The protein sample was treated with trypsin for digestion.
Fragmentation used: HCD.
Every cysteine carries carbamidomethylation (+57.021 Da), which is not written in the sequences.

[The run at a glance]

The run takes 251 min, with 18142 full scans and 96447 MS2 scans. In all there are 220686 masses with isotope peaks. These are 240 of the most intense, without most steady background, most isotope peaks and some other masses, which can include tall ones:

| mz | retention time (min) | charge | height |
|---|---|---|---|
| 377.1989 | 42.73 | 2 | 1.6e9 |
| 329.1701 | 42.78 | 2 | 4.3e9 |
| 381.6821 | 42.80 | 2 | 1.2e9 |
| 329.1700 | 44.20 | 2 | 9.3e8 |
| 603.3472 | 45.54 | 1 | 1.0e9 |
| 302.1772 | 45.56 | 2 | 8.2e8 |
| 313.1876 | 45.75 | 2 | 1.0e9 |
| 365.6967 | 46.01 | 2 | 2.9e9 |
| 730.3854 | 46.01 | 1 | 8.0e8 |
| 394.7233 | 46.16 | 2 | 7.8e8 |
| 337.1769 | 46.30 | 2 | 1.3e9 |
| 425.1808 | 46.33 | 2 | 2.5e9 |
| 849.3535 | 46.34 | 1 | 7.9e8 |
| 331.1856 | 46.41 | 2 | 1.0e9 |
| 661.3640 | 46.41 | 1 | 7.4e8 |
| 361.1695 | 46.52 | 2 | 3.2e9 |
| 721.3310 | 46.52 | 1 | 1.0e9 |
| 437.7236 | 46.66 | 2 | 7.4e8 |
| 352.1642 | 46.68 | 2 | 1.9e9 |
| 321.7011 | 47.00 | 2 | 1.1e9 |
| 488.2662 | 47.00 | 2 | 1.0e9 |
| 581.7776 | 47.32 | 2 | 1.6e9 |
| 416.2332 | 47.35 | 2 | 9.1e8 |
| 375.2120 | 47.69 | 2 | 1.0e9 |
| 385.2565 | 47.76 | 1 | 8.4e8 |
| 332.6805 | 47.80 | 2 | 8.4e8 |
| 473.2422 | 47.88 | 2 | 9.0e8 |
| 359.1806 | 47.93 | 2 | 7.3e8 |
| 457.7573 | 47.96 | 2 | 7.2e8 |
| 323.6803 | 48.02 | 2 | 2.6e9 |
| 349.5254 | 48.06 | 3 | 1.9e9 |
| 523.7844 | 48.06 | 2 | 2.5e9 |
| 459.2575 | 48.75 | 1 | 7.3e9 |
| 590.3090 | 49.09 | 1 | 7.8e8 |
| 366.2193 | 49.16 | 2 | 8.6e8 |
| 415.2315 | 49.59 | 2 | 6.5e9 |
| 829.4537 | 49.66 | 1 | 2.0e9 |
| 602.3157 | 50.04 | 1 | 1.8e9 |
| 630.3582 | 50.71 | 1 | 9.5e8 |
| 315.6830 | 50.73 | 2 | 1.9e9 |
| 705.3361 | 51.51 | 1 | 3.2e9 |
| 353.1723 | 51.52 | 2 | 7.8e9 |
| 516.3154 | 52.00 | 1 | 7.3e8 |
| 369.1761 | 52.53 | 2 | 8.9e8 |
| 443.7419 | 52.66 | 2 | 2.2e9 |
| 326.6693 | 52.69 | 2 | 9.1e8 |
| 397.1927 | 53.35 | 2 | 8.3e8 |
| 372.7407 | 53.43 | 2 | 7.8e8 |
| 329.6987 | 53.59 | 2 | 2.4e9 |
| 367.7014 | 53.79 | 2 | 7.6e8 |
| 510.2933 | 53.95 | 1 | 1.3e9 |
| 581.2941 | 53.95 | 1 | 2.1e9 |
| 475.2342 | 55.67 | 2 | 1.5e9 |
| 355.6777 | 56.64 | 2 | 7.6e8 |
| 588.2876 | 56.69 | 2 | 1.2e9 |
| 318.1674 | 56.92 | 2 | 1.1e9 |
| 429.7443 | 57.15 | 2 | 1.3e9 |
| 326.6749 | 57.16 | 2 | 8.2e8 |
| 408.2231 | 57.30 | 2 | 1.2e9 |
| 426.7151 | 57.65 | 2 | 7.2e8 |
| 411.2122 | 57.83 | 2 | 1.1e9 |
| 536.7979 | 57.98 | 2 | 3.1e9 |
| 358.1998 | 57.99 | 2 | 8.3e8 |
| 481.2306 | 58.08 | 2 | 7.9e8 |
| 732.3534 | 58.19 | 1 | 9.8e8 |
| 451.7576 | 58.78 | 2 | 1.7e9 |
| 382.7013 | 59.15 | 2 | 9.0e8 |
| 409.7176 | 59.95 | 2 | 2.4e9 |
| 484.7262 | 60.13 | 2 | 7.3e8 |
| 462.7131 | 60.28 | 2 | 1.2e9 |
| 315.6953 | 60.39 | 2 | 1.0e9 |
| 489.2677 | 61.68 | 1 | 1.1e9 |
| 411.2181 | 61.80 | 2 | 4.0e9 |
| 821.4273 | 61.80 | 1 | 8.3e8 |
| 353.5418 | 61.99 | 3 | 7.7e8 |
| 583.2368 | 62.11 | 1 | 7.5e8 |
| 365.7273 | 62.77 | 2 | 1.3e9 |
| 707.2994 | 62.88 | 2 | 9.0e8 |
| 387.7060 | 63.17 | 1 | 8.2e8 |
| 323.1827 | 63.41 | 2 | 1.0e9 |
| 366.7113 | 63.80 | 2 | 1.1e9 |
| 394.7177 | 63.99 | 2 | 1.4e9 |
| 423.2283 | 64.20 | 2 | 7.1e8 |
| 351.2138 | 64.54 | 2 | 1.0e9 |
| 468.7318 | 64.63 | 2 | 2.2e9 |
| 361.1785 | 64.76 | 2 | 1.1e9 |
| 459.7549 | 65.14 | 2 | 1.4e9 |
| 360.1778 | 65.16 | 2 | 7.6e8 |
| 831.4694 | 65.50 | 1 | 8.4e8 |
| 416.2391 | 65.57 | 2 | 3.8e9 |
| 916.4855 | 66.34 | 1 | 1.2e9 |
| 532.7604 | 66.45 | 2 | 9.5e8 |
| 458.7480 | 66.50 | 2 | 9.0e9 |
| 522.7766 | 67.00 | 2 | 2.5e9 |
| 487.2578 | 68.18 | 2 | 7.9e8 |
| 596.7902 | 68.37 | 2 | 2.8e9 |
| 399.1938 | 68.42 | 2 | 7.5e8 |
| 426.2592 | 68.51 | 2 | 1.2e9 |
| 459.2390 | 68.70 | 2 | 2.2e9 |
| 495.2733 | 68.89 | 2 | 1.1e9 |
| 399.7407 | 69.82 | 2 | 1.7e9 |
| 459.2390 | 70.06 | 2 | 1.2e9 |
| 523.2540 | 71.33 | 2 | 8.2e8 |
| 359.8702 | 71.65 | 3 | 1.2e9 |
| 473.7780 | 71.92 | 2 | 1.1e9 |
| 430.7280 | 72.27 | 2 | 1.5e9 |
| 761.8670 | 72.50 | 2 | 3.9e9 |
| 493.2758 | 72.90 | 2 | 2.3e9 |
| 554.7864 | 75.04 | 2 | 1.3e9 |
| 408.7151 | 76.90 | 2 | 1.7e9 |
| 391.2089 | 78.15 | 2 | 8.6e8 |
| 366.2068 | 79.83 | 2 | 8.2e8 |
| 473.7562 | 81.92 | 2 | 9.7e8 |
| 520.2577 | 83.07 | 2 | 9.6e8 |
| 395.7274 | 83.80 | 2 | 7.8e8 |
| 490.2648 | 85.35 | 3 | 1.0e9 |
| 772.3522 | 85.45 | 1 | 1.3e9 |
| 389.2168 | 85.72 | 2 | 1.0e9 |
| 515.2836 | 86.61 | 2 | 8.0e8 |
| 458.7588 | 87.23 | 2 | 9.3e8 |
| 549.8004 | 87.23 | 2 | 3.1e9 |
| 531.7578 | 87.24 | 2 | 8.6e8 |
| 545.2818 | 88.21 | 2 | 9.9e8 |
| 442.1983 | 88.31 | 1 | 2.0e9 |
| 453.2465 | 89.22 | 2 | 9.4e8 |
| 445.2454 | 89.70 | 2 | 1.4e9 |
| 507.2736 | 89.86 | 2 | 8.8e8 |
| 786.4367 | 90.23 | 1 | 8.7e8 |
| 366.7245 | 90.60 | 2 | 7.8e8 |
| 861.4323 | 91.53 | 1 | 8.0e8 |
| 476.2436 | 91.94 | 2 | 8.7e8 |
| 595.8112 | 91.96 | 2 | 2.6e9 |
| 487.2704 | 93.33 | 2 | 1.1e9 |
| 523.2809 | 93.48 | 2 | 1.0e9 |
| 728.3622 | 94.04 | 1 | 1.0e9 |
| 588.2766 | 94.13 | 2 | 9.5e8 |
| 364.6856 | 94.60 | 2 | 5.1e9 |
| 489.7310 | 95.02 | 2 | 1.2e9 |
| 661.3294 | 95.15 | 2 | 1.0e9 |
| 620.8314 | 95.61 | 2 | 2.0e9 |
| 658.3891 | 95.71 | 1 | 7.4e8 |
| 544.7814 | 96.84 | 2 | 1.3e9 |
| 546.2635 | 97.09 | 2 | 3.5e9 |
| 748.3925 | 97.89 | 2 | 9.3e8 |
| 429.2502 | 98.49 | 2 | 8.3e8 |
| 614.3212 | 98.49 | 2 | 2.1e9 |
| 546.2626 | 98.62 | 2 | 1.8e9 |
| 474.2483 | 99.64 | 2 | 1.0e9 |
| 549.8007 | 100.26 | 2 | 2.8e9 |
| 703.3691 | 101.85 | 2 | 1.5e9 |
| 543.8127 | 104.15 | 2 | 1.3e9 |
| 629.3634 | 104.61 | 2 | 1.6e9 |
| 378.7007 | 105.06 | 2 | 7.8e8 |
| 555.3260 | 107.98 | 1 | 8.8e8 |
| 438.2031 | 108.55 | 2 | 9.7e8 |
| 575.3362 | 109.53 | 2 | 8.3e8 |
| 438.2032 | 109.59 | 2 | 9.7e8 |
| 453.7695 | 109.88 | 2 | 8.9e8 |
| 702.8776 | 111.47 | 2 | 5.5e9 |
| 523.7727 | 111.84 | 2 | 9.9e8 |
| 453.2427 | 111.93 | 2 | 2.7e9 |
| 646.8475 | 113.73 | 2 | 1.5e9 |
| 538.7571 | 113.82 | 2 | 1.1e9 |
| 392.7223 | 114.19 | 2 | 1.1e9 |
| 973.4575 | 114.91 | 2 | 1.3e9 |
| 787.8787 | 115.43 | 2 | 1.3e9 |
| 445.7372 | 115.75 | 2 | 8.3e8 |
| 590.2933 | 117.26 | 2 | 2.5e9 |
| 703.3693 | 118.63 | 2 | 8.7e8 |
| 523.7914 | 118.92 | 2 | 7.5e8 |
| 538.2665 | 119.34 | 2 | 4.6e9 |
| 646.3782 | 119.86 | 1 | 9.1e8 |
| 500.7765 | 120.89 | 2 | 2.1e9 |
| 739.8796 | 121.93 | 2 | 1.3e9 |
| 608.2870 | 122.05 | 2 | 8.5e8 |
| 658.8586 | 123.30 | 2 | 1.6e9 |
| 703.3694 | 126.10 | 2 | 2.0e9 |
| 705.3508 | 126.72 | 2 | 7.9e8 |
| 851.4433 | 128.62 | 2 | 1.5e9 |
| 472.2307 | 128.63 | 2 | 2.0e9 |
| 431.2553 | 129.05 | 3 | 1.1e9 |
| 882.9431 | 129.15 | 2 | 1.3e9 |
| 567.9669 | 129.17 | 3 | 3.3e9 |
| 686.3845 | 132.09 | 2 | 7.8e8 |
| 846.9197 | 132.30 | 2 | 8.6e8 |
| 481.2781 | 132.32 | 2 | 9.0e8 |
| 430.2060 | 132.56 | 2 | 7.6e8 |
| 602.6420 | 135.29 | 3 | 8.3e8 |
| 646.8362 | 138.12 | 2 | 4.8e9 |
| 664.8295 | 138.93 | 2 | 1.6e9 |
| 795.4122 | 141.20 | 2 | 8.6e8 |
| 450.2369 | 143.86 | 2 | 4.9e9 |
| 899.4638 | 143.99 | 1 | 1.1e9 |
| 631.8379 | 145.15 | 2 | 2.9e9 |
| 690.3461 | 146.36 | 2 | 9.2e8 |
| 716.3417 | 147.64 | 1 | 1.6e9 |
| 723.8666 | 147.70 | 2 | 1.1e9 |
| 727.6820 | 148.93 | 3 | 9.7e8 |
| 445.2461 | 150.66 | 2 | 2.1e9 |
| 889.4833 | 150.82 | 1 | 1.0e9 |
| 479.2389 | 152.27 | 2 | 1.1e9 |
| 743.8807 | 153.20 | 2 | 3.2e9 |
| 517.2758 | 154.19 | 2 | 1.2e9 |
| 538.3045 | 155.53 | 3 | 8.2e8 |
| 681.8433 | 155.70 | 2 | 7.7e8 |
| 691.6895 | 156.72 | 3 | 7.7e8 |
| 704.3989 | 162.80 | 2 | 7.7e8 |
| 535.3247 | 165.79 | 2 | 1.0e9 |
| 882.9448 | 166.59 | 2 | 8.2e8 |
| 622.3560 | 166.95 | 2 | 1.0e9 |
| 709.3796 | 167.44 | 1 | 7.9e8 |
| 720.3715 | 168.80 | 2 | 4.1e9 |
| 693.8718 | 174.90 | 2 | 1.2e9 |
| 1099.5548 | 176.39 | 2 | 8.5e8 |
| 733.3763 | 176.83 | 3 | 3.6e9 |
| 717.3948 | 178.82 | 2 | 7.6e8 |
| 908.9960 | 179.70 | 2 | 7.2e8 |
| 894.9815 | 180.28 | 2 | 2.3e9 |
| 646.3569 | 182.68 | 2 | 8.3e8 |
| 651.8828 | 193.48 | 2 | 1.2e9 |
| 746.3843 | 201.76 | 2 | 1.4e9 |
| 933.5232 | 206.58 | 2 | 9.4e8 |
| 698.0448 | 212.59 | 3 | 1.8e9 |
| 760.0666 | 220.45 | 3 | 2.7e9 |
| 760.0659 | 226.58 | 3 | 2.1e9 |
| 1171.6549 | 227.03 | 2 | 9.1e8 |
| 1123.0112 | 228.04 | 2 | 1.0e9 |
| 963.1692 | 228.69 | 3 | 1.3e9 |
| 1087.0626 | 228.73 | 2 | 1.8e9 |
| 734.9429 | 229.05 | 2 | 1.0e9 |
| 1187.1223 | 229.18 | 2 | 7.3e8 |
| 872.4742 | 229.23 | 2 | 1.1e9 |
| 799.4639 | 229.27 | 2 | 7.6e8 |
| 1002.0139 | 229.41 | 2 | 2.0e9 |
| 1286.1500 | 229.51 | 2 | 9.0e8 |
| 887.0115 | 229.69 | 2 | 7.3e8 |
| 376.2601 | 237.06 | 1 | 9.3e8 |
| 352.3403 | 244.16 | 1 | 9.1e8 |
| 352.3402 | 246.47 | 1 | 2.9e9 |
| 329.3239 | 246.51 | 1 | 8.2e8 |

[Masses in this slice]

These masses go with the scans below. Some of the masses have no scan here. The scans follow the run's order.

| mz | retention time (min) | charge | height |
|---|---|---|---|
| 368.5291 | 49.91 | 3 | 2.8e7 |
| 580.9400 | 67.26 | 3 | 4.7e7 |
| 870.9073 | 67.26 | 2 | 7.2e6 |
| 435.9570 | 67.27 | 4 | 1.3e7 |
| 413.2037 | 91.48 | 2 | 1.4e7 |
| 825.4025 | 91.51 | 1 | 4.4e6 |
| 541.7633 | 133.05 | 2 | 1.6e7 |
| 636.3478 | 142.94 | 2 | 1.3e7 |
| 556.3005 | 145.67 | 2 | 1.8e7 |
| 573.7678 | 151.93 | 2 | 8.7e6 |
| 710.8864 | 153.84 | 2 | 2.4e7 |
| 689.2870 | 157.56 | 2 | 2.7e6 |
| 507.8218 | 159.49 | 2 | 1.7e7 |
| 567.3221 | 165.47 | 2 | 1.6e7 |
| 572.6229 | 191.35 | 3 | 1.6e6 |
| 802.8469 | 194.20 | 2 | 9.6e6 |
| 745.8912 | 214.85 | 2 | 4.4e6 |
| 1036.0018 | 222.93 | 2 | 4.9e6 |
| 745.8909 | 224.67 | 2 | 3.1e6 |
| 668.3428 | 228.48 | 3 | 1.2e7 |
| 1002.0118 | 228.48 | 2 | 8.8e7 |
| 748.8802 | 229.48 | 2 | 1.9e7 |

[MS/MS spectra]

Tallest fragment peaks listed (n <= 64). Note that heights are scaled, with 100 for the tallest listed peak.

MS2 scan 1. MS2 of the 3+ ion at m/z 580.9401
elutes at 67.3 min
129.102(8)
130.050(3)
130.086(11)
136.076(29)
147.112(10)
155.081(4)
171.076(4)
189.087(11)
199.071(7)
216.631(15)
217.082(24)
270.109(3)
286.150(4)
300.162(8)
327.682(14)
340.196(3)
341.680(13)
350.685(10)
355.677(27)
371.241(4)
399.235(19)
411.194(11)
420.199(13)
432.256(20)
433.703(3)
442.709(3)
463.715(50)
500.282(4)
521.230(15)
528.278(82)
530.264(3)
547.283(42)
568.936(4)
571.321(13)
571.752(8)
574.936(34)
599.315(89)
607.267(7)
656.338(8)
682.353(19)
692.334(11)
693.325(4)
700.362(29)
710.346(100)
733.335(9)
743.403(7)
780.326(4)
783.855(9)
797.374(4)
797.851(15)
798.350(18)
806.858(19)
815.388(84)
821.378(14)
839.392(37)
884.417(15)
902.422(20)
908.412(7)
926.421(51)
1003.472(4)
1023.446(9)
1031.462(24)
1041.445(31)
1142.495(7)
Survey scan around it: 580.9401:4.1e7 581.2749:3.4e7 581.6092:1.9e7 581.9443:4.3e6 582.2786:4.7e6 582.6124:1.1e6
Assignments: y1 +K = 147.112, y3 +RE = 432.256, y3^2 = 216.631, y4 +D = 547.283, y5 +Y = 710.346, y5^2 = 355.677, y6 +E = 839.392, y6^2 = 420.199, y7 +S = 926.421, y7^2 = 463.715, y8 +D = 1041.445, y8^2 = 521.230, y9 +T = 1142.495, y9^2 = 571.752, y10^2 +A = 607.267, b2 +RE = 286.150, b3 +L = 399.235, b4 +E = 528.278, b5 +A = 599.315, b5^2 = 300.162, b6 +T = 700.362, b6^2 = 350.685, b7 +D = 815.388, b8 +S = 902.422, b9 +E = 1031.462, b12^2 +YDR = 733.335, b13^2 +E = 797.851, y1-18 = 129.102, y1-17 = 130.086, y5-18 = 692.334, y5-17 = 693.325, y6-18 = 821.378, y6-18^2 = 411.194, y7-18 = 908.412, y8-18 = 1023.446, y13-18^2 = 783.855, b6-18 = 682.353, b6-18^2 = 341.680, b7-18 = 797.374, b8-18 = 884.417, b8-18^2 = 442.709, a3 = 371.241, a4 = 500.282, a5 = 571.321, a9 = 1003.472, parent-18^3 = 574.936, int(TD-28) = 189.087, int(TD-18) = 199.071, int(TD) = 217.082, Y immonium = 136.076, b13^2+i = 798.350
Proposed peptides:
  RELEATDSEYDREK (prob. 99%)

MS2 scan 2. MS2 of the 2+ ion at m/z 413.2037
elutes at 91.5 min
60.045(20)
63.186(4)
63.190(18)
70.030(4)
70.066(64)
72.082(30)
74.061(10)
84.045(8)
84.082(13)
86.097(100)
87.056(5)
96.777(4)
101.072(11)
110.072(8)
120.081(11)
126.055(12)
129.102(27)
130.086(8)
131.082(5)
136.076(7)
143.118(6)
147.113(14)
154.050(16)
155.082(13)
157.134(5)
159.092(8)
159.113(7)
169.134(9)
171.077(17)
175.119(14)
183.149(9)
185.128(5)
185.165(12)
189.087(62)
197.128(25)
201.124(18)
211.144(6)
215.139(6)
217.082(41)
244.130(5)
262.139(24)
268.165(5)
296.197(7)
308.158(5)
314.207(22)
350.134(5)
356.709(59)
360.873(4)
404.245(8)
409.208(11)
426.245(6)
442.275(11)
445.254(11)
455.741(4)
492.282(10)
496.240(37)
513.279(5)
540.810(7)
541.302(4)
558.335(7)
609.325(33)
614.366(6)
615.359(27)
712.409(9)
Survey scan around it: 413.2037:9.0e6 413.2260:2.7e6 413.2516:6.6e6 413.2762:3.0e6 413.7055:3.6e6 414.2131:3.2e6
Assignments: y1 +K = 147.113, y2 +D = 262.139, y3 +F = 409.208, y4 +S = 496.240, y5 +I = 609.325, b2 +SE = 217.082, y1-18 = 129.102, y1-17 = 130.086, y2-18 = 244.130, a1 = 60.045, a2 = 189.087, int(SFD) = 350.134, E-18 immonium = 84.045, K-17 immonium = 84.082, L/I immonium = 86.097, F immonium = 120.081
Proposed peptides:
  SEISFDK (prob. 99%)

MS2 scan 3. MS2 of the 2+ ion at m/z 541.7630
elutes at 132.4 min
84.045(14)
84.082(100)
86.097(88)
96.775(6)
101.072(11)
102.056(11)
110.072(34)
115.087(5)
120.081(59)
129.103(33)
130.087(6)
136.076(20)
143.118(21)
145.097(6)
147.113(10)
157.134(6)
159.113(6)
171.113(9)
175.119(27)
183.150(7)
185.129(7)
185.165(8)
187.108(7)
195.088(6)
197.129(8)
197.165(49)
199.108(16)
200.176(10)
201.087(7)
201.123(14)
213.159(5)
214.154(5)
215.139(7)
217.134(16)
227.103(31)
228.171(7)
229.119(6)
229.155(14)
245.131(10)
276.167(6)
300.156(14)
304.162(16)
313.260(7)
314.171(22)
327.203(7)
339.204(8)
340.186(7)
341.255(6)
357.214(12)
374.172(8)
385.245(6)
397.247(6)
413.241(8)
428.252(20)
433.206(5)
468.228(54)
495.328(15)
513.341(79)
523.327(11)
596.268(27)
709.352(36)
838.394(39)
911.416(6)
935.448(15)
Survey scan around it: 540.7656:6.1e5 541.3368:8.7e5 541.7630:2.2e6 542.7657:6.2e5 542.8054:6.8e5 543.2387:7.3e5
Assignments: y1 +R = 175.119, y2 +E = 304.162, y3 +E = 433.206, y4 +Y = 596.268, y5 +I = 709.352, y6 +E = 838.394, y7 +P = 935.448, y7^2 = 468.228, b2 +FP = 245.131, b3 +E = 374.172, a2 = 217.134, int(PEI) = 340.186, E-18 immonium = 84.045, L/I immonium = 86.097, E immonium = 102.056, F immonium = 120.081, Y immonium = 136.076
Proposed peptides:
  FPEIYEER (prob. 99%)

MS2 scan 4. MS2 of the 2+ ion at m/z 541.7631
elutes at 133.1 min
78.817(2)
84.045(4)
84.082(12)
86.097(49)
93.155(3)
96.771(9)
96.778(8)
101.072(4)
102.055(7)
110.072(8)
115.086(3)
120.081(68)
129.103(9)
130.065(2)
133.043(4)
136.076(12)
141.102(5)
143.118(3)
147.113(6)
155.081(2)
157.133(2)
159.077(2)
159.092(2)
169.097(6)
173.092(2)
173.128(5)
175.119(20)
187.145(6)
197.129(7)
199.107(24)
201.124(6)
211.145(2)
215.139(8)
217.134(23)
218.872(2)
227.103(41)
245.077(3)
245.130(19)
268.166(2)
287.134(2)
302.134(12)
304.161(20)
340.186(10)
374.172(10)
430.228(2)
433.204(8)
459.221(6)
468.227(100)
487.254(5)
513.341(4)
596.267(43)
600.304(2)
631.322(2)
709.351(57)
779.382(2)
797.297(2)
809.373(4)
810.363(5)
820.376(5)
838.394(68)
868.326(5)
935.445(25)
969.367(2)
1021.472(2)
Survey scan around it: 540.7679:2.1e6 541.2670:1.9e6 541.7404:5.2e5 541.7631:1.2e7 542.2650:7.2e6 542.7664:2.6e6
Same precursor as scan 3. Recurring here: scan 3's y1, y2, y3, y4, y5, y6, y7 and y7^2.
Assignments: y1 +R = 175.119, y2 +E = 304.161, y3 +E = 433.204, y4 +Y = 596.267, y5 +I = 709.351, y6 +E = 838.394, y7 +P = 935.445, y7^2 = 468.227, b2 +FP = 245.130, b3 +E = 374.172, b4 +I = 487.254, y2-17 = 287.134, y6-18 = 820.376, y7-18^2 = 459.221, a2 = 217.134, int(PE-28) = 199.107, int(PE) = 227.103, int(PEI) = 340.186, E-18 immonium = 84.045, L/I immonium = 86.097, E immonium = 102.055, F immonium = 120.081, Y immonium = 136.076
Proposed peptides:
  FPEIYEER (prob. 99%)

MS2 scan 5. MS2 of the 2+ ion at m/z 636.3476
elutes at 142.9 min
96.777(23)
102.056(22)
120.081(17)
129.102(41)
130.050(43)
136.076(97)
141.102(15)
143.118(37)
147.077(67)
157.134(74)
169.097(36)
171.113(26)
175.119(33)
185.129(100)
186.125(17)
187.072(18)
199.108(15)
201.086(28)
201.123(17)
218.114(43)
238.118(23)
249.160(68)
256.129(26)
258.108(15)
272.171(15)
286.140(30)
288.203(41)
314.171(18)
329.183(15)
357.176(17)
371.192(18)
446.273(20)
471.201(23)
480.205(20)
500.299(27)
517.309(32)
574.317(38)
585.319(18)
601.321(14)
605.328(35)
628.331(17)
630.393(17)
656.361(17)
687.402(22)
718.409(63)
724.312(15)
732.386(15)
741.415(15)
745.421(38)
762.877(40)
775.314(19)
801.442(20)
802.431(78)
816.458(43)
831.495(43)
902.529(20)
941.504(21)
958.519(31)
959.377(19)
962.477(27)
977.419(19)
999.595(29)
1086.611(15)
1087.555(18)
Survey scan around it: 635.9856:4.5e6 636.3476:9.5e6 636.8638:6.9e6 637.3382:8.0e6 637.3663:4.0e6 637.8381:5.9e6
Assignments: y1 +Q = 147.077, y2 +A = 218.114, y5 +DKI = 574.317, y6 +L = 687.402, y7 +D = 802.431, y9 +GV = 958.519, y10 +E = 1087.555, b2 +LA = 185.129, b3 +E = 314.171, b4 +G = 371.192, b9 = 941.504, y1-17 = 130.050, y2-17 = 201.086, a2 = 157.134, int(AEG) = 258.108, int(EGV) = 286.140, int(AEGV) = 357.176, E immonium = 102.056
Proposed peptides:
  LAEGVDLDKIAQ (prob. 99%)

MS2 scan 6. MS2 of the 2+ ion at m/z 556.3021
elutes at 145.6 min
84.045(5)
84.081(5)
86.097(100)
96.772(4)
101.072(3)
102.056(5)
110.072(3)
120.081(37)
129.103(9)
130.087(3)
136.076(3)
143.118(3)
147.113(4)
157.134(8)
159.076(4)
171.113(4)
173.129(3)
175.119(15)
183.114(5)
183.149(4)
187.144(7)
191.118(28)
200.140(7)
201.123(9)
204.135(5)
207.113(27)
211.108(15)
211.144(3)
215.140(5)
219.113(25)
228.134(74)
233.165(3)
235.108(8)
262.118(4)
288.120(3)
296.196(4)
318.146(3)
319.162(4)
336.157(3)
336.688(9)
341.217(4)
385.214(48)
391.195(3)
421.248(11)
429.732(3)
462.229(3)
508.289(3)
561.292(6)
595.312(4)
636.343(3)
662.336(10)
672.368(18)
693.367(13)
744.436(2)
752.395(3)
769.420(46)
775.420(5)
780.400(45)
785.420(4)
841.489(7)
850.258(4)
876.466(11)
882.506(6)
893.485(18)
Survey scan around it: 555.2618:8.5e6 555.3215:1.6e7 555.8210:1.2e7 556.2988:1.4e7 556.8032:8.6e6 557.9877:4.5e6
Assignments: y1 +R = 175.119, y4 +SVF = 508.289, y5 +Q = 636.343, y6 +G = 693.367, y7 +S = 780.400, y8 +I = 893.485, b2 +AF = 219.113, a2 = 191.118, int(IS-28) = 173.129, int(IS-18) = 183.114, int(IS) = 201.123, Q-17 immonium = 84.045, L/I immonium = 86.097, Q immonium = 101.072, F immonium = 120.081
Proposed peptides:
  AFISGQSVFR (prob. 99%)

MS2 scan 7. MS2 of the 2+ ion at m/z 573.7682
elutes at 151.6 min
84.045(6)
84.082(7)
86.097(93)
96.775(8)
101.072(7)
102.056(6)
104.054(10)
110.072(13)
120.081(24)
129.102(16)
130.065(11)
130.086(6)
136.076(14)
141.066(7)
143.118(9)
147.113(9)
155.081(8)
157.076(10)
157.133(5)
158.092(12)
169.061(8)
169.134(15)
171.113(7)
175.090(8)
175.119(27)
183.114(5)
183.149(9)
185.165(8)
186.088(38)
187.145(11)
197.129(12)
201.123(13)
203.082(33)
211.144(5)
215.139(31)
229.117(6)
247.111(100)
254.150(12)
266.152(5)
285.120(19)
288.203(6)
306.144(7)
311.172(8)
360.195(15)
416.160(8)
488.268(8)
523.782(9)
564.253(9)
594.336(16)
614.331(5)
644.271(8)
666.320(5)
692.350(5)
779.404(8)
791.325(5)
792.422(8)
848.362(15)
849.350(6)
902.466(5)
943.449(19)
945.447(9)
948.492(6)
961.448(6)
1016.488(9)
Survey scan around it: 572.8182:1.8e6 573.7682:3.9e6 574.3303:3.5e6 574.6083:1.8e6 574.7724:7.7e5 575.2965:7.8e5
Assignments: y2 +HE = 285.120, y3 +M = 416.160, y5 +EV = 644.271, y7 +GF = 848.362, y8 +L = 961.448, b2 +AN = 186.088, b2-17 = 169.061, a2 = 158.092, E-18 immonium = 84.045, L/I immonium = 86.097, E immonium = 102.056, M immonium = 104.054, H immonium = 110.072, F immonium = 120.081
Proposed peptides:
  ANLGFEVMHE (prob. 99%)

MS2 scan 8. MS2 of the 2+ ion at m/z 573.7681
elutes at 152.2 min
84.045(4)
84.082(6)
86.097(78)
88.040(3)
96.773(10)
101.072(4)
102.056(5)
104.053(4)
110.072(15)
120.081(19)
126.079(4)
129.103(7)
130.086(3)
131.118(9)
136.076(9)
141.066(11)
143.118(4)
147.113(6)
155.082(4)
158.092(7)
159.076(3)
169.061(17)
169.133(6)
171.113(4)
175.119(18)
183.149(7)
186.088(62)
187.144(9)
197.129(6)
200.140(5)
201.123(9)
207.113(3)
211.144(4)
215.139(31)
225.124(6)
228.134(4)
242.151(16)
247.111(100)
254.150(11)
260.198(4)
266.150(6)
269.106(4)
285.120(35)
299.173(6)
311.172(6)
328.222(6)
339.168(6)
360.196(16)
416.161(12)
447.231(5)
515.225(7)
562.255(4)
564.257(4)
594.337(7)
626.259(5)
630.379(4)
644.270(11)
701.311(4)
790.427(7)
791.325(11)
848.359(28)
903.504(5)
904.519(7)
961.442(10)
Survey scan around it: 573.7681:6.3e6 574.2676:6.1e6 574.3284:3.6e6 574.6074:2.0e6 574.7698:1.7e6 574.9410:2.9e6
The same precursor as scan 7. The peaks in common include that scan's b2, y2, y3, y5, y7 and y8.
Assignments: y2 +HE = 285.120, y3 +M = 416.161, y4 +V = 515.225, y5 +E = 644.270, y6 +F = 791.325, y7 +G = 848.359, y8 +L = 961.442, b2 +AN = 186.088, b3 +L = 299.173, y5-18 = 626.259, b2-17 = 169.061, b4-17 = 339.168, a2 = 158.092, int(LG-28) = 143.118, int(LG) = 171.113, int(NL-28) = 200.140, int(NL) = 228.134, int(MH) = 269.106, E-18 immonium = 84.045, L/I immonium = 86.097, E immonium = 102.056, M immonium = 104.053, H immonium = 110.072, F immonium = 120.081
Proposed peptides:
  ANLGFEVMHE (prob. 99%)

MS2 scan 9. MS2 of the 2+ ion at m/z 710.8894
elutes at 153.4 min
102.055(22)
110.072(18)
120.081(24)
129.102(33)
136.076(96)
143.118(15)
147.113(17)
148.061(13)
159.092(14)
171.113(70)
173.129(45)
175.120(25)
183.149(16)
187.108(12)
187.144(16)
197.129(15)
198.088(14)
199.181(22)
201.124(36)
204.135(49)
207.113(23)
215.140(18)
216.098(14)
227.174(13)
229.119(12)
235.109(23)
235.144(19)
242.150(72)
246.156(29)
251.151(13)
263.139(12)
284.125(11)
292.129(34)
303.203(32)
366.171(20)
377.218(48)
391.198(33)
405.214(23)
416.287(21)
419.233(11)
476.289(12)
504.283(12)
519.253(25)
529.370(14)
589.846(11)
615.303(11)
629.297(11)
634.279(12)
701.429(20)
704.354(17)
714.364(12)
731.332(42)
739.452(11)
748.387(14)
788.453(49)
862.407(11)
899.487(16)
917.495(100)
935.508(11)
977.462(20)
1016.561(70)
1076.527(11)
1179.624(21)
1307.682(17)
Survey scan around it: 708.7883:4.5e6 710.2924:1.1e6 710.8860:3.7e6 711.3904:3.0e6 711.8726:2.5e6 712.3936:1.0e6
Assignments: y1 +K = 147.113, y2 +G = 204.135, y3 +V = 303.203, y4 +L = 416.287, y5 +I = 529.370, y8 +SGD = 788.453, y9 +E = 917.495, y10 +V = 1016.561, y11 +Y = 1179.624, y13 +GA = 1307.682, b2 +IG = 171.113, b3 +A = 242.150, b4 +Y = 405.214, b5 +V = 504.283, y1-18 = 129.102, y2-17 = 187.108, y9-18 = 899.487, a2 = 143.118, a4 = 377.218, a5 = 476.289, int(IL-28) = 199.181, int(VE-28) = 201.124, int(AY-28) = 207.113, int(IL) = 227.174, int(VE) = 229.119, int(AY) = 235.109, int(YV-28) = 235.144, int(YV) = 263.139, int(GAY) = 292.129, int(GAYV) = 391.198, E immonium = 102.055, Y immonium = 136.076
Proposed peptides:
  IGAYVESGDILVGK (prob. 99%)

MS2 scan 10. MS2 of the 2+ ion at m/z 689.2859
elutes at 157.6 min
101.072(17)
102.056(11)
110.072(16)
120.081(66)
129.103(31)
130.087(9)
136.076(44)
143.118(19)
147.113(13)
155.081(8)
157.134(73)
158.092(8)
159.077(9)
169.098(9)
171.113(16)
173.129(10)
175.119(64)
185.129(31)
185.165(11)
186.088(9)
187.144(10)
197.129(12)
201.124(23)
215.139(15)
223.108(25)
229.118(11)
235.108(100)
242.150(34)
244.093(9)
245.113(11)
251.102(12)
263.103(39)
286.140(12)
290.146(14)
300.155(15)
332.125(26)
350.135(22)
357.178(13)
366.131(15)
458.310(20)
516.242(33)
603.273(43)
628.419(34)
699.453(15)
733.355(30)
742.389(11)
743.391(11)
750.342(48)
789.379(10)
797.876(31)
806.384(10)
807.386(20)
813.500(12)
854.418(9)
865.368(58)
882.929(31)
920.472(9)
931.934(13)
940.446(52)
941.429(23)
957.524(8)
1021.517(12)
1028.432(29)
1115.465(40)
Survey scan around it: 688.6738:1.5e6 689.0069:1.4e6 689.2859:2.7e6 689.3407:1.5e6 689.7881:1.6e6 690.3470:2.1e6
Assignments: y1 +R = 175.119, y2 +D = 290.146, y4 +PE = 516.242, y5 +S = 603.273, y6 +F = 750.342, y7 +D = 865.368, y8 +Y = 1028.432, y9 +S = 1115.465, b2 +DF = 263.103, b3 +S = 350.135, y1-17 = 158.092, b3-18 = 332.125, a2 = 235.108, int(SY-28) = 223.108, int(SY) = 251.102, int(SYD) = 366.131, E immonium = 102.056, F immonium = 120.081, Y immonium = 136.076
Proposed peptides:
  DFSYDFSPEDR (prob. 99%)

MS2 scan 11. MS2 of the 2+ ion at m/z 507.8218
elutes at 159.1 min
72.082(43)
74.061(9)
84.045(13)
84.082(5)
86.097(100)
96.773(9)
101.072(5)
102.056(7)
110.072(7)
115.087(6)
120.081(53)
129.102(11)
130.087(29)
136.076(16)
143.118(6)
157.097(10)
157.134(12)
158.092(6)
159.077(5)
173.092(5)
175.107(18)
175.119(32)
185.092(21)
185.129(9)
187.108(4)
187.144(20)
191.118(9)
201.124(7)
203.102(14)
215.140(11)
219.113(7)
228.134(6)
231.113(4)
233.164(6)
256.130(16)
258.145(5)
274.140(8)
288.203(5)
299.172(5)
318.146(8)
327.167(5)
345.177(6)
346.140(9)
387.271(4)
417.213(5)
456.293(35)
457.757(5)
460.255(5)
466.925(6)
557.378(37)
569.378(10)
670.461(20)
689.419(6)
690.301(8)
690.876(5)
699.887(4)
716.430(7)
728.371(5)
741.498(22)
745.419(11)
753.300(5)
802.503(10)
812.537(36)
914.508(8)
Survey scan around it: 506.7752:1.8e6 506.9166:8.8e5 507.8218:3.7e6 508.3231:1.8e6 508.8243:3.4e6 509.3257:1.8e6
Assignments: y1 +R = 175.119, y2 +L = 288.203, y3 +V = 387.271, y5 +GL = 557.378, y6 +L = 670.461, y7 +A = 741.498, y8 +A = 812.537, b2 +TT = 203.102, b3 +A = 274.140, b4 +A = 345.177, y1-17 = 158.092, b2-18 = 185.092, b3-18 = 256.130, b4-18 = 327.167, a1 = 74.061, a2 = 175.107, int(AL-28) = 157.134, int(TA) = 173.092, int(AL) = 185.129, V immonium = 72.082, L/I immonium = 86.097
Proposed peptides:
  TTAALGLVLR (prob. 99%)

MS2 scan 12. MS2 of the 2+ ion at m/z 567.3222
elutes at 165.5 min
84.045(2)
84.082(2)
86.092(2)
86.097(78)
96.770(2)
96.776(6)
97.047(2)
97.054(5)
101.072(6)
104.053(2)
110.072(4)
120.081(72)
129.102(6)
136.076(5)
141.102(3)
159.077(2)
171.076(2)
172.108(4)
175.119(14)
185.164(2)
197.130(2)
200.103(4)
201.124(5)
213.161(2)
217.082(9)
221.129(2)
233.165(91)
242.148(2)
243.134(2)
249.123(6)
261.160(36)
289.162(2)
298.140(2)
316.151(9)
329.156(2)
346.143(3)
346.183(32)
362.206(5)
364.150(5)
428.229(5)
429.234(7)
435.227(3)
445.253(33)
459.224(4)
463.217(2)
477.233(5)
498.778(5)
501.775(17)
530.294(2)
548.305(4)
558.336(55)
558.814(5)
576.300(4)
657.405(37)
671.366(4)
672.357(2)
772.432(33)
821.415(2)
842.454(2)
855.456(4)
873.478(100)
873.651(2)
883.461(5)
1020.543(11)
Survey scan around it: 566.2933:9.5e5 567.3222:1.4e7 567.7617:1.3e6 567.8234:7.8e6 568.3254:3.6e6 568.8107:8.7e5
Assignments: y1 +R = 175.119, y2 +N = 289.162, y3 +G = 346.183, y4 +V = 445.253, y5 +L = 558.336, y6 +V = 657.405, y7 +D = 772.432, y8 +T = 873.478, y9 +F = 1020.543, b2 +LF = 261.160, b3 +T = 362.206, b4 +D = 477.233, b5 +V = 576.300, y3-17 = 329.156, y4-17 = 428.229, y9-18^2 = 501.775, b4-18 = 459.224, a2 = 233.165, a5 = 548.305, int(VL-28) = 185.164, int(VL) = 213.161, int(TD) = 217.082, int(FT-28) = 221.129, int(FT) = 249.123, int(TDV-18) = 298.140, int(TDV) = 316.151, int(FTD) = 364.150, int(TDVL) = 429.234, int(FTDV) = 463.217, L/I immonium = 86.097, F immonium = 120.081
Proposed peptides:
  LFTDVLVGNR (prob. 99%)

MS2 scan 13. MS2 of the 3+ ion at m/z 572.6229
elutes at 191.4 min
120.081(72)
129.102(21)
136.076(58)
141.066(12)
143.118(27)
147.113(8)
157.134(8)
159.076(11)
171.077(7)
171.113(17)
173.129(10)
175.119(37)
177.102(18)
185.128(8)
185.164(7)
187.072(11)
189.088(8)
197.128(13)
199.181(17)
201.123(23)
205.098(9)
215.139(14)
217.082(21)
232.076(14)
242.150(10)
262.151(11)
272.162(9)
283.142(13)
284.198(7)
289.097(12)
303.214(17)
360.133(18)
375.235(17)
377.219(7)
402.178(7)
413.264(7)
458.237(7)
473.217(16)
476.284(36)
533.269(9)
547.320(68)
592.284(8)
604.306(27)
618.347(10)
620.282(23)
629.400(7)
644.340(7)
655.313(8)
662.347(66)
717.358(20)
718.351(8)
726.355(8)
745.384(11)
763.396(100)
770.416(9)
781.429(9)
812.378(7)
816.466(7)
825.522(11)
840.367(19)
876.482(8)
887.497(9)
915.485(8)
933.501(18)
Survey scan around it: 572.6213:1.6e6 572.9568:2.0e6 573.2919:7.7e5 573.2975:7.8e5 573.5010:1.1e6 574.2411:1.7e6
Assignments: y1 +R = 175.119, y2 +S = 262.151, y3 +L = 375.235, y4 +T = 476.284, y5 +A = 547.320, y6 +D = 662.347, y7 +T = 763.396, y8 +I = 876.482, y9 +G = 933.501, b2 +AC = 232.076, b3 +Q = 360.133, b4 +L = 473.217, b5 +F = 620.282, b7 +YG = 840.367, y6-18 = 644.340, y7-18 = 745.384, y9-18 = 915.485, a7 = 812.378, int(GI-28) = 143.118, int(DA-28) = 159.076, int(GI) = 171.113, int(LS-28) = 173.129, int(DA) = 187.072, int(TD-28) = 189.088, int(IT-18) = 197.128, int(LS) = 201.123, int(IT) = 215.139, int(TD) = 217.082, int(QL) = 242.150, int(GIT) = 272.162, int(CQ) = 289.097, int(CQL) = 402.178, F immonium = 120.081, Y immonium = 136.076
Proposed peptides:
  ACQLFYGITDATLSR (prob. 99%)

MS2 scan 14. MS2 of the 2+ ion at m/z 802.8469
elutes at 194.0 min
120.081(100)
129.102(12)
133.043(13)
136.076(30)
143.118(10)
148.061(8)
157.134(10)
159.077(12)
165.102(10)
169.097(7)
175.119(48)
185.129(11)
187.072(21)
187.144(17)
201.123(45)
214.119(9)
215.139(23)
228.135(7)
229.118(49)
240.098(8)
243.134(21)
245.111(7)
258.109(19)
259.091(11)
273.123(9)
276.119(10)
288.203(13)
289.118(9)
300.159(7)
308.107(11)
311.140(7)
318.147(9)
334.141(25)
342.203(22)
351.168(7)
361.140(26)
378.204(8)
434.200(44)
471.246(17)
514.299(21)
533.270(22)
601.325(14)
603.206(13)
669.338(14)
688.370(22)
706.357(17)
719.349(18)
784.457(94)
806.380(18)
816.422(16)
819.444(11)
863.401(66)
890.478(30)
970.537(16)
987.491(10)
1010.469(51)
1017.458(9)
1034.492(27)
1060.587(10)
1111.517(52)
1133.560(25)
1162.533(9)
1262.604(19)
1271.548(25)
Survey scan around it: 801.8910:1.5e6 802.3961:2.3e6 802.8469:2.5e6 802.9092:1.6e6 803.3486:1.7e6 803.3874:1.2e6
Assignments: y1 +R = 175.119, y4 +GSD = 434.200, y5 +V = 533.270, y6 +W = 719.349, y7 +S = 806.380, y8 +G = 863.401, y9 +F = 1010.469, y10 +T = 1111.517, y11 +C = 1271.548, b2 +DA = 187.072, b3 +F = 334.141, y2-17 = 273.123, a2 = 159.077, F immonium = 120.081, C(cam) immonium = 133.043
Proposed peptides:
  DAFCTFGSWVGSDR (prob. 99%)

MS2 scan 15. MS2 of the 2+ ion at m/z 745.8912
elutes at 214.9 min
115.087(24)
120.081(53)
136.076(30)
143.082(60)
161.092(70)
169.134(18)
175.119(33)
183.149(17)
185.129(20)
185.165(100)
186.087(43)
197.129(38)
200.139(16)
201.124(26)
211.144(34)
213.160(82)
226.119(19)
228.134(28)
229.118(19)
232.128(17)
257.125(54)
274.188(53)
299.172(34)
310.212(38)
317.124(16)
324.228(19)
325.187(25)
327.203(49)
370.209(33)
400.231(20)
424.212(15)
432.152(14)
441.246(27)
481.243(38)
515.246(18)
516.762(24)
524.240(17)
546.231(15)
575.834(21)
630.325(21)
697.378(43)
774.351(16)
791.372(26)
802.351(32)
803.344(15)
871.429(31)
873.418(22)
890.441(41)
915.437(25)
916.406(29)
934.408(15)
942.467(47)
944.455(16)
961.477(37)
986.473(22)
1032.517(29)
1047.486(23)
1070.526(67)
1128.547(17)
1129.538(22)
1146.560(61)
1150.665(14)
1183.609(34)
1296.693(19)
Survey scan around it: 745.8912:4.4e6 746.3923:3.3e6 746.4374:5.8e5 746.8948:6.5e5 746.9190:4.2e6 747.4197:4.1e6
Assignments: y2 +AA = 161.092, y3 +A = 232.128, b2 +LV = 213.160, b3 +N = 327.203, b6 +W[Oxidation]DF = 791.372, b7 +V = 890.441, b8 +A = 961.477, b9 +A = 1032.517, b10 +N = 1146.560, y2-18 = 143.082, b6-17 = 774.351, b7-17 = 873.418, b8-17 = 944.455, b10-18 = 1128.547, b10-17 = 1129.538, a2 = 185.165, int(AAN) = 257.125, int(ANL) = 299.172, int(AANL) = 370.209, int(NW[Oxidation]D) = 432.152, F immonium = 120.081
Proposed peptides:
  LVNW[Oxidation]DFVAANLAAA (prob. 70%)
  none of these (prob. 30%)

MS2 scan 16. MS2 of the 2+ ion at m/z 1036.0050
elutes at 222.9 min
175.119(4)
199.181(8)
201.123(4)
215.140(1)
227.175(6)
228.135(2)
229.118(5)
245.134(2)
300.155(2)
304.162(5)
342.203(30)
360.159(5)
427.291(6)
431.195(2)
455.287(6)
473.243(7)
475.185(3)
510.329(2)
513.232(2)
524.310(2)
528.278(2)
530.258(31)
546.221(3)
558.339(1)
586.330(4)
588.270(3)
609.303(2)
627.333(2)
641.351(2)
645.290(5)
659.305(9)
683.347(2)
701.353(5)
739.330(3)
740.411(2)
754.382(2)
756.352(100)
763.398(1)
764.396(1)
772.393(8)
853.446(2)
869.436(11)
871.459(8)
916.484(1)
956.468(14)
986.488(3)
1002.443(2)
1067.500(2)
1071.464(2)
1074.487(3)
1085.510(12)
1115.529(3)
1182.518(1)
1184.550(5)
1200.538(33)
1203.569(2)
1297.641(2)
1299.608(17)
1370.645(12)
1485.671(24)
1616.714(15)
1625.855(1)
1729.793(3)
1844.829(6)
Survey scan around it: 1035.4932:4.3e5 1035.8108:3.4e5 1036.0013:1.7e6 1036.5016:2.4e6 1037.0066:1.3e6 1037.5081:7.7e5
Assignments: y2 +RE = 304.162, y4 +PE = 530.258, y5 +E = 659.305, y6 +P = 756.352, y7 +I = 869.436, y8 +S = 956.468, y9 +E = 1085.510, y10 +D = 1200.538, y11 +V = 1299.608, y12 +A = 1370.645, y13 +D = 1485.671, y14 +M = 1616.714, y15 +L = 1729.793, y16 +D = 1844.829, b2 +IL = 227.175, b3 +D = 342.203, b4 +L = 455.287, b5 +M = 586.330, b6 +D = 701.353, b7 +A = 772.393, b8 +V = 871.459, b9 +D = 986.488, b10 +E = 1115.529, y4-17 = 513.232, y6-17 = 739.330, y9-18 = 1067.500, y10-18 = 1182.518, b6-18 = 683.347, b7-18 = 754.382, b8-18 = 853.446, b11-18 = 1184.550, b12-18 = 1297.641, a2 = 199.181, a4 = 427.291, int(SI) = 201.123, int(LD) = 229.118, int(LM) = 245.134, int(DLM) = 360.159, int(LMDA) = 431.195, int(LDLM) = 473.243, int(DLMD) = 475.185, int(PEPER) = 609.303
Proposed peptides:
  ILDLMDAVDESIPEPERE (prob. 99%)

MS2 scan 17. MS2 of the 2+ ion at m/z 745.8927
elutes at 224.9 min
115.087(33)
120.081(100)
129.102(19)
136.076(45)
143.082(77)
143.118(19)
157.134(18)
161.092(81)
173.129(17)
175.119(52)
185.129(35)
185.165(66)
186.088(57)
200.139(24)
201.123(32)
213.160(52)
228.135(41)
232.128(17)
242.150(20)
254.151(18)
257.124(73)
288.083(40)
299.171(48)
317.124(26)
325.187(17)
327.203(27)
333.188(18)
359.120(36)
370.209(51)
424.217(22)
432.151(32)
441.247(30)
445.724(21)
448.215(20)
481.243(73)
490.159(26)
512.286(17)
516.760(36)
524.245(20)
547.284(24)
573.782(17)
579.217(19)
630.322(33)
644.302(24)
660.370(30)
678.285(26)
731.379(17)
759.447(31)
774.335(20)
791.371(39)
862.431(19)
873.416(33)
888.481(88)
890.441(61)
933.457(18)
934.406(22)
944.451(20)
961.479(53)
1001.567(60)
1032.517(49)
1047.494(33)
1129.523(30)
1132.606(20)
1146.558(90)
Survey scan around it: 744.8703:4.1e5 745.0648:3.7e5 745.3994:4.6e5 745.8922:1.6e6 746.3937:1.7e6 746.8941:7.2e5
Assignments: y2 +AA = 161.092, y3 +A = 232.128, b2 +LV = 213.160, b3 +N = 327.203, b5 +W[Oxidation]D = 644.302, b6 +F = 791.371, b7 +V = 890.441, b8 +A = 961.479, b9 +A = 1032.517, b10 +N = 1146.558, y2-18 = 143.082, b7-17 = 873.416, b8-17 = 944.451, b10-17 = 1129.523, a2 = 185.165, int(VAA) = 242.150, int(AAN) = 257.124, int(ANL) = 299.171, int(AANL) = 370.209, int(NW[Oxidation]D) = 432.151, int(NW[Oxidation]DF) = 579.217, F immonium = 120.081
Proposed peptides:
  LVNW[Oxidation]DFVAANLAAA (prob. 40%)
  none of these (prob. 60%)

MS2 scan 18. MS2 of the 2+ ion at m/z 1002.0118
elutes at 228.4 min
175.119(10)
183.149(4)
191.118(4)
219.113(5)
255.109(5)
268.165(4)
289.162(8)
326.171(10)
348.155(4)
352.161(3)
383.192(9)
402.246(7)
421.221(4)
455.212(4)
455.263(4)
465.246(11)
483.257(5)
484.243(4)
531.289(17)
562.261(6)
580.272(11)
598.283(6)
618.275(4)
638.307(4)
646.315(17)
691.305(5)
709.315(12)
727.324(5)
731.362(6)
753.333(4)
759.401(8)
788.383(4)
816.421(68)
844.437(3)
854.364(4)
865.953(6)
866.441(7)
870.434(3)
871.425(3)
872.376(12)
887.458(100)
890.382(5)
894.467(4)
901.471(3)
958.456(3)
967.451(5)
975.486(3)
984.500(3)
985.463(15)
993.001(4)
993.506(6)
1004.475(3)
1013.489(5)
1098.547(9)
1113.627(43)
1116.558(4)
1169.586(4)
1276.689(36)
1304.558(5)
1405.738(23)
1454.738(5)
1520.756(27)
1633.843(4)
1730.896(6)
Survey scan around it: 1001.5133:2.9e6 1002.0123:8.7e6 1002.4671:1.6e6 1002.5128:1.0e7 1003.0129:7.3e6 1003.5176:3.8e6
Assignments: y1 +R = 175.119, y2 +N = 289.162, y3 +I = 402.246, y4 +E = 531.289, y5 +D = 646.315, y6 +L = 759.401, y7 +G = 816.421, y8 +A = 887.458, y10 +LI = 1113.627, y11 +Y = 1276.689, y12 +E = 1405.738, y13 +D = 1520.756, y14 +L = 1633.843, y15 +P = 1730.896, y15^2 = 865.953, y16^2 +G = 894.467, b6 = 483.257, b7 +D = 598.283, b8 +E = 727.324, b9 +Y = 890.382, b11 +LI = 1116.558, y8-17 = 870.434, b4-18 = 255.109, b5-18 = 352.161, b6-18 = 465.246, b7-18 = 580.272, b8-18 = 709.315, b9-18 = 872.376, b10-18 = 985.463, b11-18 = 1098.547, b12-18 = 1169.586, a6 = 455.263, parent-18^2 = 993.001, int(GPL) = 268.165, int(PLD) = 326.171, int(GPLD) = 383.192, int(PLDE) = 455.212, int(PLDEY) = 618.275, int(PLDEYL) = 731.362, parent-18^2+i = 993.506
Proposed peptides:
  GGTGPLDEYLIAGLDEINR (prob. 99%)

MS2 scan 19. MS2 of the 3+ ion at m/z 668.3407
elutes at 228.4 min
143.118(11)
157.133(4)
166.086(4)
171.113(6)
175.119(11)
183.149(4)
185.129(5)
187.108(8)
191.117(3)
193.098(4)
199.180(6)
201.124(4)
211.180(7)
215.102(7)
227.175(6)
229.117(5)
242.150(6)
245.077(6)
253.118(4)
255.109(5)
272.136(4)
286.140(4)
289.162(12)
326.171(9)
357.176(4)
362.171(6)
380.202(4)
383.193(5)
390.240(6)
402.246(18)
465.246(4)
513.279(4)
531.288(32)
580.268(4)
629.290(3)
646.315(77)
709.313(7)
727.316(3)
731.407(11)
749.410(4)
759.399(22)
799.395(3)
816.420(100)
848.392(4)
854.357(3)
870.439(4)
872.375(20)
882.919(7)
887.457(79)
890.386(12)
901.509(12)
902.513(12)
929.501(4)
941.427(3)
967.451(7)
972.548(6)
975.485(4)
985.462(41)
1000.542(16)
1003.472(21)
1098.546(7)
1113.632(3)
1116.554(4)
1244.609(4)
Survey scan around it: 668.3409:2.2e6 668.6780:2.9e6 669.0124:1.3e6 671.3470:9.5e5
Same neutral mass as scan 18, in a different charge state and at about the same time. Shared peaks include that scan's y2, y3, y4, y5, y6, y7, y8 and y10.
Assignments: y1 +R = 175.119, y2 +N = 289.162, y3 +I = 402.246, y4 +E = 531.288, y5 +D = 646.315, y6 +L = 759.399, y6^2 = 380.202, y7 +G = 816.420, y8 +A = 887.457, y9 +I = 1000.542, y10 +L = 1113.632, b9 = 890.386, b10 +L = 1003.472, b11 +I = 1116.554, b13 +AG = 1244.609, y2-17 = 272.136, y4-18 = 513.279, y5-17 = 629.290, y7-17 = 799.395, y8-17 = 870.439, b4-18 = 255.109, b6-18 = 465.246, b7-18 = 580.268, b8-18 = 709.313, b9-18 = 872.375, b10-18 = 985.462, b11-18 = 1098.546, int(GL-28) = 143.118, int(IA-28) = 157.133, int(GL) = 171.113, int(IA) = 185.129, int(LI-28) = 199.180, int(LD-28) = 201.124, int(LI) = 227.175, int(LD) = 229.117, int(IAG) = 242.150, int(DE) = 245.077, int(GLD) = 286.140, int(PLD) = 326.171, int(EIN) = 357.176, int(GPLD) = 383.193, int(YLI) = 390.240
Proposed peptides:
  GGTGPLDEYLIAGLDEINR (prob. 99%)

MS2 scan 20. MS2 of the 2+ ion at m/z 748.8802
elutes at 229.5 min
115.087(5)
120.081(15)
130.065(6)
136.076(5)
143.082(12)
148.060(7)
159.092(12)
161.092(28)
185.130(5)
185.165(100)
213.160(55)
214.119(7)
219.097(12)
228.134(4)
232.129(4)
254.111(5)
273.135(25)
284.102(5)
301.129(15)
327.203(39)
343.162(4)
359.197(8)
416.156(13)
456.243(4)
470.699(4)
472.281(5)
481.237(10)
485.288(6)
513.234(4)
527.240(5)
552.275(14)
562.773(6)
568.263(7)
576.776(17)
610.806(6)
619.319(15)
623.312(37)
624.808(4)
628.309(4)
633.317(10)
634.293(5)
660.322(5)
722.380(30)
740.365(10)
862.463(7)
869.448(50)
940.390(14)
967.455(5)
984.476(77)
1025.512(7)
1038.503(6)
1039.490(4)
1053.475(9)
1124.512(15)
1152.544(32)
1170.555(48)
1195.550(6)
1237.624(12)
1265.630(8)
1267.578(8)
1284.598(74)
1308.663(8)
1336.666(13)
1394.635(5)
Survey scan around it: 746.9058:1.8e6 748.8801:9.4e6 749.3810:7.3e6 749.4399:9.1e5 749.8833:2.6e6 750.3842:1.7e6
Assignments: nothing assigned
Proposed peptides: not identified

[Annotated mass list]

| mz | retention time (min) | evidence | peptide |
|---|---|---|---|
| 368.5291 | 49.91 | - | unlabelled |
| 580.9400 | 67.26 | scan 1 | RELEATDSEYDREK |
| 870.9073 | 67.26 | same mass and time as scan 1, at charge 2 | RELEATDSEYDREK |
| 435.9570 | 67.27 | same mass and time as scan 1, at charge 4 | RELEATDSEYDREK |
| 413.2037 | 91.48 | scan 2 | SEISFDK |
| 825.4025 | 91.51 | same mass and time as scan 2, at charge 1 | SEISFDK |
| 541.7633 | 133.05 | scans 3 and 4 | FPEIYEER |
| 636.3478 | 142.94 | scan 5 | LAEGVDLDKIAQ |
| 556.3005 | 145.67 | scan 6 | AFISGQSVFR |
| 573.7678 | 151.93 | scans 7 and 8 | ANLGFEVMHE |
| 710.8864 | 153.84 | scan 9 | IGAYVESGDILVGK |
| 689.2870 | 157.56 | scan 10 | DFSYDFSPEDR |
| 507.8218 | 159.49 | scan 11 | TTAALGLVLR |
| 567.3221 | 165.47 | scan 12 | LFTDVLVGNR |
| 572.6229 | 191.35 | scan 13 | ACQLFYGITDATLSR |
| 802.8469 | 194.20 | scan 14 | DAFCTFGSWVGSDR |
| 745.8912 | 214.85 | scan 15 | LVNW[Oxidation]DFVAANLAAA (uncertain) |
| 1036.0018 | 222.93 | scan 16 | ILDLMDAVDESIPEPERE |
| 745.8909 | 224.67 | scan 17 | LVNW[Oxidation]DFVAANLAAA (only a guess) |
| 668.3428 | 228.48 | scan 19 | GGTGPLDEYLIAGLDEINR |
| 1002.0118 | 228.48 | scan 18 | GGTGPLDEYLIAGLDEINR |
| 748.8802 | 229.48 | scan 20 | unlabelled |